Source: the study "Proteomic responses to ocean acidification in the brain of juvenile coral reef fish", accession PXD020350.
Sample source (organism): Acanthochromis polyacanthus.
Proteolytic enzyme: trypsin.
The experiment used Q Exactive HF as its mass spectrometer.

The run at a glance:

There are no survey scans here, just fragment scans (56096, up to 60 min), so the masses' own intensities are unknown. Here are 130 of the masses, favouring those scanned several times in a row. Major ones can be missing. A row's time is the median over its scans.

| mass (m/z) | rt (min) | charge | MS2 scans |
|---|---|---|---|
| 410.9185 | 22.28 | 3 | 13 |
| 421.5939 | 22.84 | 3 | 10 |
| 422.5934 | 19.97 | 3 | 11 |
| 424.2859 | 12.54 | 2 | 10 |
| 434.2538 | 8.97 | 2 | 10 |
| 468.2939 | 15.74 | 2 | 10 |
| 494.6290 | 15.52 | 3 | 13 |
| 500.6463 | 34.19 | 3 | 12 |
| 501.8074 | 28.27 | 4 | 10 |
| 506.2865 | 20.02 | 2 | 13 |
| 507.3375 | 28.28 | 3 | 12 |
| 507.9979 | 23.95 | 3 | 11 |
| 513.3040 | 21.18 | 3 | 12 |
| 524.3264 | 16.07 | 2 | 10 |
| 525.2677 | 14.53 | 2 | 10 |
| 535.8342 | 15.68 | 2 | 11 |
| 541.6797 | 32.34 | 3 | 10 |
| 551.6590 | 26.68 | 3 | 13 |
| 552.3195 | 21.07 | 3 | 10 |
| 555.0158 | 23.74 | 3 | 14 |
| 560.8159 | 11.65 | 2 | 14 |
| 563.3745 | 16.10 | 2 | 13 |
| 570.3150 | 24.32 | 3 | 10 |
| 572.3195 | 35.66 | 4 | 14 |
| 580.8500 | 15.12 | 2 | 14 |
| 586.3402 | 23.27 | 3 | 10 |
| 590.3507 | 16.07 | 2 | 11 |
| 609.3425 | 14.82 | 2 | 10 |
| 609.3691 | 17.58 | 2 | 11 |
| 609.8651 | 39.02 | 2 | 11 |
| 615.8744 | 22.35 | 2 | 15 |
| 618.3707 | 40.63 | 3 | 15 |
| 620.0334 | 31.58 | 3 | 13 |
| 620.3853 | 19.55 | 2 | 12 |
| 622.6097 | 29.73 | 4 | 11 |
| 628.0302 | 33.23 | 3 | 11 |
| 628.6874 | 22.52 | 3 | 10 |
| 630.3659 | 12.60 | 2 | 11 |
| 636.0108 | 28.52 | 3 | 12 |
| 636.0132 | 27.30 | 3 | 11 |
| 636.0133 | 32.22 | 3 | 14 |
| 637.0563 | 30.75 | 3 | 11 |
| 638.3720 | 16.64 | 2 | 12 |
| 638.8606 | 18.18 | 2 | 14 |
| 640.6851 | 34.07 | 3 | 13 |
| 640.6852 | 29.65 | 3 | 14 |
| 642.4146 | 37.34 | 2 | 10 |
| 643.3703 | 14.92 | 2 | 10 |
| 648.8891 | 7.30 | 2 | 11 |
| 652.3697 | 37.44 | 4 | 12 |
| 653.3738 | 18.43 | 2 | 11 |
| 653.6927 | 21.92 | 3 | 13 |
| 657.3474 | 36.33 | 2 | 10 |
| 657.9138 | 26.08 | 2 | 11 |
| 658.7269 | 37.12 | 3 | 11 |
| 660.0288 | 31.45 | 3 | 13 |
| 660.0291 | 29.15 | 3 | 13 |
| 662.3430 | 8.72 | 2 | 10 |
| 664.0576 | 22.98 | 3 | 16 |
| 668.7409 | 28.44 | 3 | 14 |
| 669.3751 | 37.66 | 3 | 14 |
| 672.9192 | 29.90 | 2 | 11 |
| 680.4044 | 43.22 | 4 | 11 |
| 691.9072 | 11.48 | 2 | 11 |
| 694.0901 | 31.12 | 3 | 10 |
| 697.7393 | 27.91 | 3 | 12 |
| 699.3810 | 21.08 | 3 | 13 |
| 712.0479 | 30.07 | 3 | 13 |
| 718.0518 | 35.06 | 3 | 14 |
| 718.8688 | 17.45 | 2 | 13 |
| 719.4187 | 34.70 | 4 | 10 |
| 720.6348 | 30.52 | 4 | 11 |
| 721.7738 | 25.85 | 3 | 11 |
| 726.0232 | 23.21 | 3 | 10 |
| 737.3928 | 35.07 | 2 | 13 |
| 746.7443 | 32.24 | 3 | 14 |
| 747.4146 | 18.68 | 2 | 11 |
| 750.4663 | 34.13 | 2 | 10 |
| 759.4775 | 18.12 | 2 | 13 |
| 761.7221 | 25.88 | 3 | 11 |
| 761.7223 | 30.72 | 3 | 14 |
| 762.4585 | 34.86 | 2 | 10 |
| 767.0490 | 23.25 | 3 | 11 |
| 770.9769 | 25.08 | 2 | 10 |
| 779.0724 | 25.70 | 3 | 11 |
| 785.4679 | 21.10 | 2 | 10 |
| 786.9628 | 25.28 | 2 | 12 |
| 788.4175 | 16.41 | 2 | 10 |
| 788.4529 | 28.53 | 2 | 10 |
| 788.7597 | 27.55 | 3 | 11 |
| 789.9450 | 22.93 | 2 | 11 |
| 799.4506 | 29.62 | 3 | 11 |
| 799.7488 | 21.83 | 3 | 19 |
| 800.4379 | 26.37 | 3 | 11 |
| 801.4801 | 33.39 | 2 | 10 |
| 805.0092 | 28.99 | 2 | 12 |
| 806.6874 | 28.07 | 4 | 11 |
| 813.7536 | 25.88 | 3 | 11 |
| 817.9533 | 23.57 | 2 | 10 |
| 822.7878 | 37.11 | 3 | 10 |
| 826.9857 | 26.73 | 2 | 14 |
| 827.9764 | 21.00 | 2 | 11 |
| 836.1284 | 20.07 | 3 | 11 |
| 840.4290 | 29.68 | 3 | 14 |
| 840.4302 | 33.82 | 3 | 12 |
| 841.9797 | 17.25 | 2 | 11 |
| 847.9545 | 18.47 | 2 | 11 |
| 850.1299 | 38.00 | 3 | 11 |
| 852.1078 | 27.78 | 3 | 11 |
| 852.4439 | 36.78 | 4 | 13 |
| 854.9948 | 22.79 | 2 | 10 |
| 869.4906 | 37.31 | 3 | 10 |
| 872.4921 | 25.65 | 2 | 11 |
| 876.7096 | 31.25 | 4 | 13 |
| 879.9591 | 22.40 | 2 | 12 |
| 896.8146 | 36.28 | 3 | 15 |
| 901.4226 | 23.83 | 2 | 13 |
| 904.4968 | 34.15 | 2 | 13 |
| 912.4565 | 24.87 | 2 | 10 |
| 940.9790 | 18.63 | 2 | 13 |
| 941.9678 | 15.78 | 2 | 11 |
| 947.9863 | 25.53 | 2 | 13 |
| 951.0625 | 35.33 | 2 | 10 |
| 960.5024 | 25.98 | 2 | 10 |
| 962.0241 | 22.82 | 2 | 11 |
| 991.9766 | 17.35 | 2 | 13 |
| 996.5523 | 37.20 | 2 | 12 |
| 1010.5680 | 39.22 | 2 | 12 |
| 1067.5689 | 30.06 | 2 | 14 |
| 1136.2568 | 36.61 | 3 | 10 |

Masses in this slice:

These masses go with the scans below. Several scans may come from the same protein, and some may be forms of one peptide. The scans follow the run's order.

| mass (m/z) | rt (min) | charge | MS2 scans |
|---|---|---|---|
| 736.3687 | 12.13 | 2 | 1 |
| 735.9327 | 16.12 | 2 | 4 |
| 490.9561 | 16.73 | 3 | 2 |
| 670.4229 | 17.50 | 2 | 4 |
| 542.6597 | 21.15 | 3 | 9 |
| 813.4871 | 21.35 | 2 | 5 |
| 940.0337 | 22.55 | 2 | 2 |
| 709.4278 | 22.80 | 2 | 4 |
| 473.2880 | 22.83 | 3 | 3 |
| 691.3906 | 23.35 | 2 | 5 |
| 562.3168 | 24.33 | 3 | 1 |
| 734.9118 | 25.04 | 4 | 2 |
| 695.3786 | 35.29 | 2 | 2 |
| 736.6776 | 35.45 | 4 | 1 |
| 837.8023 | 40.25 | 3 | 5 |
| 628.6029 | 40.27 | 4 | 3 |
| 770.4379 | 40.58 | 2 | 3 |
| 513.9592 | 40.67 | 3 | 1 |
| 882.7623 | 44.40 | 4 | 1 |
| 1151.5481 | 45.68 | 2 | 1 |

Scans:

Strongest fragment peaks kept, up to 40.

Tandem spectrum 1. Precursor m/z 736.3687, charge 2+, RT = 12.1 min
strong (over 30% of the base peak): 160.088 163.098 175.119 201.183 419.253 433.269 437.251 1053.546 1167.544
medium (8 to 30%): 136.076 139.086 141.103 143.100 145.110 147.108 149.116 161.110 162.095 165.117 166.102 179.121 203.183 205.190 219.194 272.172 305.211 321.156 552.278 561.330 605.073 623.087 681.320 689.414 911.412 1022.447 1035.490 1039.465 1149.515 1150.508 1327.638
Fragment annotation: y1 175.119, y3 437.251, b1 433.269, b6 1035.490, immonium Y 136.076, y7 911.412, y8 1039.465, y2-NH3 321.156, y4 552.278, whole tag 305.211, b2 561.330, y5 681.320, y8-NH3 1022.447
Peptide: [+304.2054]-QQTEEDVYR, 99%

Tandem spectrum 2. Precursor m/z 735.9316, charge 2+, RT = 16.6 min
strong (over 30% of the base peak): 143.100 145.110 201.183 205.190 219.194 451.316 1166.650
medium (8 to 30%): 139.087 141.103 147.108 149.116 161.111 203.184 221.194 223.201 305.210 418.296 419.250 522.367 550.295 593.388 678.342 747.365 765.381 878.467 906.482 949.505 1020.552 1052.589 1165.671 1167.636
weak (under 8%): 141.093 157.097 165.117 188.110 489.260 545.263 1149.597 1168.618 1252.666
Fragment annotation: y1 451.316, b1 419.250, whole tag 305.210, b6 949.505, y7 1052.589, b4-H2O 747.365, b2 550.295, b4 765.381, y3 593.388, b3 678.342, b5 878.467, b7 1020.552
Peptide: [+304.2054]-NMQSLAAK[+304.2054], 99%

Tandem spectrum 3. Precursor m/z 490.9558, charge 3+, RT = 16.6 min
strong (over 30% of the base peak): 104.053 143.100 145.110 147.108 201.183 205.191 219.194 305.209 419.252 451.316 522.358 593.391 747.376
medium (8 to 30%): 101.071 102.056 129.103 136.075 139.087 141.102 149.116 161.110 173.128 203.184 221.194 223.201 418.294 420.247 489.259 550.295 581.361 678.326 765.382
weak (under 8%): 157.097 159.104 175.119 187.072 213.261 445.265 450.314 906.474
The same neutral mass as scan 2, in a different charge state and at about the same time. Shared peaks include that scan's b1, b2, b4, y1 and y3.
Fragment annotation: y1 451.316, b1 419.252, y2 522.358, immonium M 104.053, y3 593.391, b4-H2O 747.376, b2 550.295, b4 765.382, immonium Q 101.071
Peptide: [+304.2054]-NMQSLAAK[+304.2054], 99%

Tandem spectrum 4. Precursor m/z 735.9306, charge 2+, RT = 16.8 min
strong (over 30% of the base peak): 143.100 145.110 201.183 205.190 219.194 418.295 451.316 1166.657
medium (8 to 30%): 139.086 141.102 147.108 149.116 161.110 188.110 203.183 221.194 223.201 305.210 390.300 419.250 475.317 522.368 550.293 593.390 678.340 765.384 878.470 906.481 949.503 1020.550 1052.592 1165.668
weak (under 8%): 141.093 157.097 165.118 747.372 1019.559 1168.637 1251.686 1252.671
The same neutral mass as scan 3, at another charge and at about the same time. Shared peaks include that scan's b1, b2, b4, y1 and y3.
Fragment annotation: y1 451.316, whole tag 305.210, b1 419.250, y7 1052.592, b2 550.293, b7 1020.550, b6 949.503, b4 765.384, y3 593.390, b5 878.470, b4-H2O 747.372
Peptide: [+304.2054]-NMQSLAAK[+304.2054], 99%

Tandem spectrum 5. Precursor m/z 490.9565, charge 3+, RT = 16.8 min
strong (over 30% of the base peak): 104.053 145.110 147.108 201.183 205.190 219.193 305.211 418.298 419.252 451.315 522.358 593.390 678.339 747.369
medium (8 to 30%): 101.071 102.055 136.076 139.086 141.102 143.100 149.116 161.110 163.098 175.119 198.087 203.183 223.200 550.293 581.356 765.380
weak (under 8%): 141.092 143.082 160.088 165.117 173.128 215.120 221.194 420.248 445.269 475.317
Same neutral mass as scan 2, at another charge and at about the same time. The peaks in common include that scan's b1, b2, b3, b4, y1 and y3.
Fragment annotation: y1 451.315, b1 419.252, immonium M 104.053, y3 593.390, y2 522.358, b4-H2O 747.369, whole tag 305.211, b3 678.339, b2 550.293, b4 765.380, immonium Q 101.071
Peptide: [+304.2054]-NMQSLAAK[+304.2054], 99%

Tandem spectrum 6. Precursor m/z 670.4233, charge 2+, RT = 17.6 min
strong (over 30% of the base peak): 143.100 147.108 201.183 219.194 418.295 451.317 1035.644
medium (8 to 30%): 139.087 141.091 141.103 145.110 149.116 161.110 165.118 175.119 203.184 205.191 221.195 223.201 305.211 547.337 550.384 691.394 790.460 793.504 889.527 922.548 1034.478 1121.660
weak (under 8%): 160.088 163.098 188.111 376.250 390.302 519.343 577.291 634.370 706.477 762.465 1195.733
Fragment annotation: b1 418.295, y1 451.317, whole tag 305.211, b5 790.460, b2 547.337, b6 889.527, y2 550.384, y6 922.548, b4 691.394, y5 793.504, a1 390.302, a5 762.465, b3 634.370, a2 519.343, y4 706.477
Peptide: [+304.2054]-LESGVVK[+304.2054], 99%

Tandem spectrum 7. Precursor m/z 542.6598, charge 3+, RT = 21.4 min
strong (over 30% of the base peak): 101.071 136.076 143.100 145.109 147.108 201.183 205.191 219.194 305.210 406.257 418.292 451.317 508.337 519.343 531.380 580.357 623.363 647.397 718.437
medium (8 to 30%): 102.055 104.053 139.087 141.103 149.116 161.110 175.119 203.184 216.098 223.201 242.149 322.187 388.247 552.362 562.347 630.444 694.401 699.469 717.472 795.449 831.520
Fragment annotation: y1 451.317, b3 647.397, b4 718.437, immonium Q 101.071, whole tag 305.210, b1 406.257, b2 519.343, y2 580.357, y3 694.401, y4 795.449, immonium E 102.055, b5 831.520, y2-H2O 562.347
Peptide: [+304.2054]-TLQALTNEK[+304.2054], 99%

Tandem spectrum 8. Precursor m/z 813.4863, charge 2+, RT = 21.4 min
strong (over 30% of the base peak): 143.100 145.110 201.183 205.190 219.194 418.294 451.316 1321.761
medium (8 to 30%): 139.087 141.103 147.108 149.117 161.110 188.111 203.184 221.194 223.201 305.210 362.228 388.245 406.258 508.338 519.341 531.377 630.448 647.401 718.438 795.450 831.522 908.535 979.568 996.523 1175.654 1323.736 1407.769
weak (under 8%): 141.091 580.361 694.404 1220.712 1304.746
The same neutral mass as scan 7, at another charge and at about the same time. The peaks in common include scan 7's b2, b3, b4, b5, y1, y2, y3 and y4.
Fragment annotation: y1 451.316, b3 647.401, b4 718.438, whole tag 305.210, b1 406.258, b5 831.522, b2 519.341, y4 795.450, y6 979.568, b8 1175.654, y5 908.535, y3 694.404, y8 1220.712, y2 580.361
Peptide: [+304.2054]-TLQALTNEK[+304.2054], 99%

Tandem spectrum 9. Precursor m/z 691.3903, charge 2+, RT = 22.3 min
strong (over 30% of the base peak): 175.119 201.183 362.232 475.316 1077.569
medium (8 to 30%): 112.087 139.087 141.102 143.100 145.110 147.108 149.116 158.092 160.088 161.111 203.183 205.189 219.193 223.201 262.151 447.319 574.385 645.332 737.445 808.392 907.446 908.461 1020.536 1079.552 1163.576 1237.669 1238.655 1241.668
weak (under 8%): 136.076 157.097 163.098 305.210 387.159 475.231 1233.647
Fragment annotation: y1 175.119, b1 362.232, b2 475.316, y8 907.446, a2 447.319, b3 574.385, y7 808.392, y9 1020.536, y1-NH3 158.092, y6 645.332, b4 737.445, immonium R-NH3 112.087, immonium Y 136.076, y4 475.231, y3-NH3 387.159, whole tag 305.210
Peptide: [+304.2054]-GIVYAVANDR, 99%

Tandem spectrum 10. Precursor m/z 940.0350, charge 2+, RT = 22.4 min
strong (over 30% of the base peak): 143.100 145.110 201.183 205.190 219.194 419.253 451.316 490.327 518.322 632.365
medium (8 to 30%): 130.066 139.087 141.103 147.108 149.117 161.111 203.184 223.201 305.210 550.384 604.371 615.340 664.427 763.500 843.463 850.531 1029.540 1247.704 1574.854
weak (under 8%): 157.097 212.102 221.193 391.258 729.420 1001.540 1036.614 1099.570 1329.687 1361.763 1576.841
Fragment annotation: b1 419.253, b3 632.365, y1 451.316, b2 518.322, a2 490.327, y3 664.427, y8 1247.704, whole tag 305.210, y2 550.384, b5 843.463, y5 850.531, b6 1029.540, b3-NH3 615.340, y4 763.500, a3 604.371, int(NP) 212.102, y9 1361.763, a6 1001.540, b9 1329.687, y6 1036.614, a1 391.258, b4 729.420
Peptide: [+304.2054]-NVNPNWSVNVK[+304.2054], 99%

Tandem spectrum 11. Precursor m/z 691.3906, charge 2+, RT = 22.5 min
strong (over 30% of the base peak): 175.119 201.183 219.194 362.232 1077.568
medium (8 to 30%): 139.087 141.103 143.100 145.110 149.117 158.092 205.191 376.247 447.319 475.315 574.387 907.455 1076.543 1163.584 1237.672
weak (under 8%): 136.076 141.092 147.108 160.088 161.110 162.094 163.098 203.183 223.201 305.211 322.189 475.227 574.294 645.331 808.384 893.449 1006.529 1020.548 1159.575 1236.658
Same precursor as scan 9 and at about the same time. Shared peaks include that scan's b1, b2, b3, y1, y4, y6, y8 and y9.
Fragment annotation: y1 175.119, b1 362.232, b2 475.315, y8 907.455, b3 574.387, a2 447.319, y1-NH3 158.092, immonium Y 136.076, y6 645.331, y9 1020.548, y4 475.227, whole tag 305.211, y5 574.294
Peptide: [+304.2054]-GIVYAVANDR, 99%

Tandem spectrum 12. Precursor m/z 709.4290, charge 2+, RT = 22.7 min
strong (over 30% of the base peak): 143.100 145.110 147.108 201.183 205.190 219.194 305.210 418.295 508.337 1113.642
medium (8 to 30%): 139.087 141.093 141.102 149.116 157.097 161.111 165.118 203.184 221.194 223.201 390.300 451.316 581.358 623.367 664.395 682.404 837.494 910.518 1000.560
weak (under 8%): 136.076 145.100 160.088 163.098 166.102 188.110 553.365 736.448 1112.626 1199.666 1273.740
Fragment annotation: b1 418.295, y2 508.337, whole tag 305.210, y6 1000.560, b2 581.358, y1 451.316, a1 390.300, b5 910.518, y5 837.494, y3 623.367, b3 682.404, b3-H2O 664.395, y4 736.448, a2 553.365, immonium Y 136.076
Peptide: [+304.2054]-IYTLDGK[+304.2054], 70%; else [+304.2054]-LYTLDGK[+304.2054], 30%
These differ only by I and L, which have the same mass.

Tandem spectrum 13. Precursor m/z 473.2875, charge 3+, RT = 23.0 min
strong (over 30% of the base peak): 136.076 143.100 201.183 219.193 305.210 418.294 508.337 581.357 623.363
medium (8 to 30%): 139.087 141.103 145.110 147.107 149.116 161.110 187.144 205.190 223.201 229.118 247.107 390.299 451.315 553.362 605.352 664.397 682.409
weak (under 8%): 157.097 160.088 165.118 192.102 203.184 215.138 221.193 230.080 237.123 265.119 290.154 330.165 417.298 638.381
Fragment annotation: b1 418.294, immonium Y 136.076, y2 508.337, y3 623.363, whole tag 305.210, b2 581.357, b3-H2O 664.397, y1 451.315, int(TL-CO) 187.144, a1 390.299, b3 682.409, int(YT-H2O) 247.107, a2 553.362, int(LD) 229.118, y3-H2O 605.352, int(TL) 215.138, int(YT) 265.119, int(YT-CO) 237.123, int(TLD) 330.165
Peptide: [+304.2054]-IYTLDGK[+304.2054], 70%; else [+304.2054]-LYTLDGK[+304.2054], 30%
These differ only by I and L, which have the same mass.

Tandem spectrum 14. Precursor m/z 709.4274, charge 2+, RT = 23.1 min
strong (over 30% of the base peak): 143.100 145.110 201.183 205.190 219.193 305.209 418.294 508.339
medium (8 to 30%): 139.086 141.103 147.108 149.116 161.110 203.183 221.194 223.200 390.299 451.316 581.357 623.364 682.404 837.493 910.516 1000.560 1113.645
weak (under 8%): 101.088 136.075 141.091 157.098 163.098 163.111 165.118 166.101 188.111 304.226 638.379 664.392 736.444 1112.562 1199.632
Fragment annotation: b1 418.294, y2 508.339, whole tag 305.209, y6 1000.560, b2 581.357, y1 451.316, a1 390.299, b3 682.404, y5 837.493, y3 623.364, b5 910.516, b3-H2O 664.392, y4 736.444, immonium Y 136.075
Peptide: [+304.2054]-IYTLDGK[+304.2054], 70%; else [+304.2054]-LYTLDGK[+304.2054], 30%
These differ only by I and L, which have the same mass.

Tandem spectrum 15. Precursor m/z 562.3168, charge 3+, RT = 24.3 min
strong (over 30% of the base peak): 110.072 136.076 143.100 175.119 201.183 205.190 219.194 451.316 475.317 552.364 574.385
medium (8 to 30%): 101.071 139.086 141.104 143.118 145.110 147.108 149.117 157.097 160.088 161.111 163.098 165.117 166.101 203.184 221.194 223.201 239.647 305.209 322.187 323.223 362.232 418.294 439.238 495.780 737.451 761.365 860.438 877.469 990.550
Compared with scan 11, this peptide measures about 303.16 Da heavier. The peaks in common include that scan's b1, b2, b3 and y1. Shifted by that mass: scan 11's y5 to 877.469 (y7 here).
Fragment annotation: immonium Y 136.076, y1 175.119, b2 475.317, b3 574.385, b1 362.232, y7 877.469, b4 737.451, y6-NH3 761.365, y7-NH3 860.438, y3²⁺ 239.647, y2 322.187, y7²⁺ 439.238
Peptide: [+304.2054]-GIVYAVANDRFR, 99%

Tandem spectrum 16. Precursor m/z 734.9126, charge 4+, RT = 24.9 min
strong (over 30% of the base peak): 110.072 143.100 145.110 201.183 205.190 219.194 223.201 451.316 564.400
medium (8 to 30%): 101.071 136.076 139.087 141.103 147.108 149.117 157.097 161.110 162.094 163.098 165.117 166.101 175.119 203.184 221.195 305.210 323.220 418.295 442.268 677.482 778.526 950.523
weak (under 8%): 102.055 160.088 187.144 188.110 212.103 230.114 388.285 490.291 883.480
Fragment annotation: nothing assigned
Peptide: no reliable match

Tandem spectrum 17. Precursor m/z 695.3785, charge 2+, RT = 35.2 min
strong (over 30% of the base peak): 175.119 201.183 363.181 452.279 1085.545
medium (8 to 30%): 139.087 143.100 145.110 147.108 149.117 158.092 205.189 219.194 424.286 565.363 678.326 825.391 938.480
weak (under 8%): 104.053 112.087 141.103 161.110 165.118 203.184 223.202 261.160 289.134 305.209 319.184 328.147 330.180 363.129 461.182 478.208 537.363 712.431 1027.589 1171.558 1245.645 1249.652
Fragment annotation: y3 363.181, b1 452.279, y1 175.119, y8 938.480, y7 825.391, y1-NH3 158.092, a1 424.286, b2 565.363, y6 678.326, y4-NH3 461.182, immonium R-NH3 112.087, b3 712.431, y4 478.208, a2 537.363, int(IF) 261.160, immonium M 104.053, b6 1027.589, y2-NH3 289.134
Peptide: [+304.2054]-FIFSIDGMR, 99%

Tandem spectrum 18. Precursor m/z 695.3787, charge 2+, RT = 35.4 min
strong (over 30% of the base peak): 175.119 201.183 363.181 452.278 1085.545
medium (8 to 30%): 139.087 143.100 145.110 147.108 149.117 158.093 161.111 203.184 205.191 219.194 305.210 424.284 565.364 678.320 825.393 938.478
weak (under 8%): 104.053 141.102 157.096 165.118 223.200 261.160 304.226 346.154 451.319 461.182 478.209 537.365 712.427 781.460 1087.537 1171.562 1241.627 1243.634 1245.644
Same precursor as scan 17 and at about the same time. Recurring here: that scan's b2, b3, y1, y3, y4, y6, y7 and y8.
Fragment annotation: y3 363.181, b1 452.278, y1 175.119, y8 938.478, y7 825.393, a1 424.284, b2 565.364, whole tag 305.210, y1-NH3 158.093, y6 678.320, immonium M 104.053, b3 712.427, y3-NH3 346.154, b4-H2O 781.460, a2 537.365, y4-NH3 461.182, y4 478.209, int(IF) 261.160
Peptide: [+304.2054]-FIFSIDGMR, 99%

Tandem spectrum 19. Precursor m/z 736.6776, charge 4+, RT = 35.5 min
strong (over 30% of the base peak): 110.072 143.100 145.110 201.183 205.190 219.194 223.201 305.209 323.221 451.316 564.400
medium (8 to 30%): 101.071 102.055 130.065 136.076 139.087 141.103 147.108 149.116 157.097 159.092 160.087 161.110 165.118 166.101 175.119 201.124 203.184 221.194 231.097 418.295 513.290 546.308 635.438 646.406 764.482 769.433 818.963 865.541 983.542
Fragment annotation: y1 451.316, immonium H 110.072, y2 564.400, whole tag 305.209, b8²⁺ 769.433, b9²⁺ 818.963, b8³⁺ 513.290, y3 635.438, immonium E 102.055, immonium Q 101.071, b12²⁺ 983.542, y5 865.541, b9³⁺ 546.308, y4 764.482
Peptide: [+304.2054]-K[+304.2054]TAHSFEQVLTDITEAIK[+304.2054], 90%

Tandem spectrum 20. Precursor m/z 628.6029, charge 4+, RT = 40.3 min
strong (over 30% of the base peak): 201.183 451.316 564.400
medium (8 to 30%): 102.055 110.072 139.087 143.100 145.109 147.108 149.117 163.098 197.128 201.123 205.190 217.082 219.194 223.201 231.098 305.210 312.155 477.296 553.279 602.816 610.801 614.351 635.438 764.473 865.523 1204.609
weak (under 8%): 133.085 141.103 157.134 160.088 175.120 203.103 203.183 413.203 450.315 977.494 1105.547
Against scan 19, the neutral mass is about 432.30 Da lighter. The peaks in common include that scan's y1, y2, y3, y4 and y5. Shifted by that mass, divided by the ion's charge: that scan's b8²⁺ to 553.279 (b7²⁺ here), b9²⁺ to 602.816 (b8²⁺ here).
Fragment annotation: y1 451.316, y2 564.400, y3 635.438, immonium E 102.055, int(TE) 231.098, b7²⁺ 553.279, immonium H 110.072, y4 764.473, y5 865.523, whole tag 305.210, int(TD) 217.082, b8²⁺ 602.816, b3 614.351, b8 1204.609, b2 477.296, int(TE-CO) 203.103, b6 977.494, b7 1105.547
Peptide: [+304.2054]-TAHSFEQVLTDITEAIK[+304.2054], 99%

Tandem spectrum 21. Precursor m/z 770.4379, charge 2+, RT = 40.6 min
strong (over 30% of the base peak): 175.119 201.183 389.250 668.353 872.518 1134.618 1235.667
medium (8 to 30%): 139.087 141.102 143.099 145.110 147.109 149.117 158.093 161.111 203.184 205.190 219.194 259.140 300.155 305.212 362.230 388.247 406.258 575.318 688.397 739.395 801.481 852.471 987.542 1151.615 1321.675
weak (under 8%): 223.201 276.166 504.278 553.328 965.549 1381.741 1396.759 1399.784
Fragment annotation: y3 389.250, y1 175.119, y8 872.518, b3 668.353, y10 1134.618, b1 406.258, b5 852.471, b4 739.395, y2-NH3 259.140, y5 575.318, y9 987.542, y6 688.397, y1-NH3 158.093, int(DAL) 300.155, whole tag 305.212, b8 1151.615, y7 801.481, b6 965.549, y4 504.278, y2 276.166, b2 553.328
Peptide: [+304.2054]-TFDALLADLTR, 99%

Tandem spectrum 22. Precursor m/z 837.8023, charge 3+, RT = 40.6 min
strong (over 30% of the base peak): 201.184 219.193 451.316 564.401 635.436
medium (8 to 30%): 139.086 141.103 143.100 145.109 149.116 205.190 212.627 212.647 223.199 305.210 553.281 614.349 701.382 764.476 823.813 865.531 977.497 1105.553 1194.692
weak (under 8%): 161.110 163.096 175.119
The same neutral mass as scan 20, at another charge and at about the same time. Recurring here: scan 20's b6, b7, b7²⁺, y1, y2, y3, y4 and y5.
Fragment annotation: y1 451.316, y3 635.436, y2 564.401, y5 865.531, y4 764.476, y8 1194.692, b7²⁺ 553.281, whole tag 305.210, b6 977.497, b4 701.382, b3 614.349, b7 1105.553
Peptide: [+304.2054]-TAHSFEQVLTDITEAIK[+304.2054], 99%

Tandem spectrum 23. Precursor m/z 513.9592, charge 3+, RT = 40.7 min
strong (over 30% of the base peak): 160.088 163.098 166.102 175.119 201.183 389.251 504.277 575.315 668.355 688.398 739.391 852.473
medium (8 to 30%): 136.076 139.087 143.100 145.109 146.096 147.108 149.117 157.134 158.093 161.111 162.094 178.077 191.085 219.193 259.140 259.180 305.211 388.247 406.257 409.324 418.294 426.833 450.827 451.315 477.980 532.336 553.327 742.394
Same neutral mass as scan 21, at another charge and at about the same time. Recurring here: that scan's b3, b4, b5, y1, y3, y4, y5 and y6.
Fragment annotation: b3 668.355, y5 575.315, b4 739.391, y3 389.251, y1 175.119, y6 688.398, y4 504.277, b5 852.473, b1 406.257, whole tag 305.211, y2-NH3 259.140, y1-NH3 158.093, b2 553.327
Peptide: [+304.2054]-TFDALLADLTR, 99%

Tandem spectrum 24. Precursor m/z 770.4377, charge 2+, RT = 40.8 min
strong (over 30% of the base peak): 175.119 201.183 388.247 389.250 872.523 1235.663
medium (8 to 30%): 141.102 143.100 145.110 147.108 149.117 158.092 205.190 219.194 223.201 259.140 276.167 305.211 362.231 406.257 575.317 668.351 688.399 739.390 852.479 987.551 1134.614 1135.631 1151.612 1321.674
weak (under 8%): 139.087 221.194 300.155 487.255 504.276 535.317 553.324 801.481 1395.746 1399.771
The same precursor as scan 21 and at about the same time. The peaks in common include scan 21's y3, y4, y5, y6, y7, y8, y9 and y10.
Fragment annotation: y3 389.250, y1 175.119, y8 872.523, b3 668.351, y10 1134.614, b5 852.479, b1 406.257, y9 987.551, b4 739.390, y6 688.399, b8 1151.612, y2-NH3 259.140, whole tag 305.211, y2 276.167, y1-NH3 158.092, y5 575.317, y7 801.481, b2 553.324, y4 504.276, int(DAL) 300.155, b2-H2O 535.317, y4-NH3 487.255
Peptide: [+304.2054]-TFDALLADLTR, 99%

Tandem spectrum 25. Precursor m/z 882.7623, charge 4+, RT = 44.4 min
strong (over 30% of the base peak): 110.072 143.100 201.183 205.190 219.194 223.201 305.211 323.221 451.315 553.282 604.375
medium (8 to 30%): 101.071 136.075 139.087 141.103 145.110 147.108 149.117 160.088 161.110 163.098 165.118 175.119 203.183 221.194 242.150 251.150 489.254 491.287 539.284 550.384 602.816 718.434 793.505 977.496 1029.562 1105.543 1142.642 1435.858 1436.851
Relative to scan 22, the neutral mass is about 1016.64 Da heavier. Recurring here: scan 22's b6, b7, b7²⁺ and y1.
Fragment annotation: y1 451.315, immonium H 110.072, b7²⁺ 553.282, whole tag 305.211, y2 550.384, immonium Q 101.071, b8²⁺ 602.816, b6²⁺ 489.254, b7 1105.543, b6 977.496, y5 793.505
Peptide: [+304.2054]-TAHSFEQVLTDITEAIK[+304.2054]LESGVVK[+304.2054], 90%

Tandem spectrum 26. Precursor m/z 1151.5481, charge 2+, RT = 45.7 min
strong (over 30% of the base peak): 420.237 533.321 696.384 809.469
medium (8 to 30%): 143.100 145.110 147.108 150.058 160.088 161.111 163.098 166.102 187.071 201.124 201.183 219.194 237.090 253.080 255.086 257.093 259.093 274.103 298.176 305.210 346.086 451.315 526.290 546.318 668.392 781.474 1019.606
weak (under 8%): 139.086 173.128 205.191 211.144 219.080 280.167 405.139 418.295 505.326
Fragment annotation: b4 809.469, b3 696.384, b1 420.237, b2 533.321, y2 237.090, a3 668.392, b6 1019.606, y1 150.058, a4 781.474, whole tag 305.210, int(GE) 187.071, int(LS) 201.124, int(GES) 274.103, int(DDD) 346.086, int(PLS) 298.176, int(LS-CO) 173.128, y4-H2O 405.139, int(PLS-H2O) 280.167, y2-H2O 219.080, int(LP) 211.144, a2 505.326
Peptide: [+304.2054]-DLYLPLSLDDDDSLGESM, 90%

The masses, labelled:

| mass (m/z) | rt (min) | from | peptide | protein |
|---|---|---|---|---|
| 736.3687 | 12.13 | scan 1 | [+304.2054]-QQTEEDVYR | Cugbp, Elav-like family member 5a (A0A3Q1FZT4) |
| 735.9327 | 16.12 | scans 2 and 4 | [+304.2054]-NMQSLAAK[+304.2054] | Doublecortin (A0A3Q1G6M1) |
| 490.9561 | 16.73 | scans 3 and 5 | [+304.2054]-NMQSLAAK[+304.2054] | Doublecortin (A0A3Q1G6M1) |
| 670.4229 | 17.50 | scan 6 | [+304.2054]-LESGVVK[+304.2054] | Doublecortin (A0A3Q1G6M1) |
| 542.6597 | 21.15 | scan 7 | [+304.2054]-TLQALTNEK[+304.2054] | Doublecortin (A0A3Q1G6M1) |
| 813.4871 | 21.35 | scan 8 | [+304.2054]-TLQALTNEK[+304.2054] | Doublecortin (A0A3Q1G6M1) |
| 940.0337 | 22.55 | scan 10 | [+304.2054]-NVNPNWSVNVK[+304.2054] | Doublecortin (A0A3Q1G6M1) |
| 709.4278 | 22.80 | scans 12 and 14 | [+304.2054]-IYTLDGK[+304.2054] (I or L uncertain) | Doublecortin (A0A3Q1G6M1) |
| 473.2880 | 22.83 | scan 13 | [+304.2054]-IYTLDGK[+304.2054] (I or L uncertain) | Doublecortin (A0A3Q1G6M1) |
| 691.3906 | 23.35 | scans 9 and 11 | [+304.2054]-GIVYAVANDR | Doublecortin (A0A3Q1G6M1) |
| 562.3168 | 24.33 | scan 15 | [+304.2054]-GIVYAVANDRFR | Doublecortin (A0A3Q1G6M1) |
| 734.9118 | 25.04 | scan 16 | unknown | - |
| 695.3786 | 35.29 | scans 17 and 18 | [+304.2054]-FIFSIDGMR | Doublecortin (A0A3Q1G6M1) |
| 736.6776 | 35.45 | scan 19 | [+304.2054]-K[+304.2054]TAHSFEQVLTDITEAIK[+304.2054] | Doublecortin (A0A3Q1G6M1) |
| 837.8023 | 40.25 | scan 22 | [+304.2054]-TAHSFEQVLTDITEAIK[+304.2054] | Doublecortin (A0A3Q1G6M1) |
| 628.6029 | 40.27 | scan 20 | [+304.2054]-TAHSFEQVLTDITEAIK[+304.2054] | Doublecortin (A0A3Q1G6M1) |
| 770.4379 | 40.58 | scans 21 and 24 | [+304.2054]-TFDALLADLTR | Doublecortin (A0A3Q1G6M1) |
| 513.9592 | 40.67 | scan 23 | [+304.2054]-TFDALLADLTR | Doublecortin (A0A3Q1G6M1) |
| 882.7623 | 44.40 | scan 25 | [+304.2054]-TAHSFEQVLTDITEAIK[+304.2054]LESGVVK[+304.2054] | Doublecortin (A0A3Q1G6M1) |
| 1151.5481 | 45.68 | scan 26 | [+304.2054]-DLYLPLSLDDDDSLGESM | Doublecortin (A0A3Q1G6M1) |

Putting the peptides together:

- Scans 2, 3, 4, 5, 6, 7, 8, 9, 10, 11, 12, 13, 14, 15, 17, 18, 19, 20, 21, 22, 23, 24, 25 and 26: 13 peptides of Doublecortin (A0A3Q1G6M1). These scans cover residues 42-50, 67-89, 103-111, 141-151, 158-165, 202-226, 228-234 and 333-350 of its 350 residues.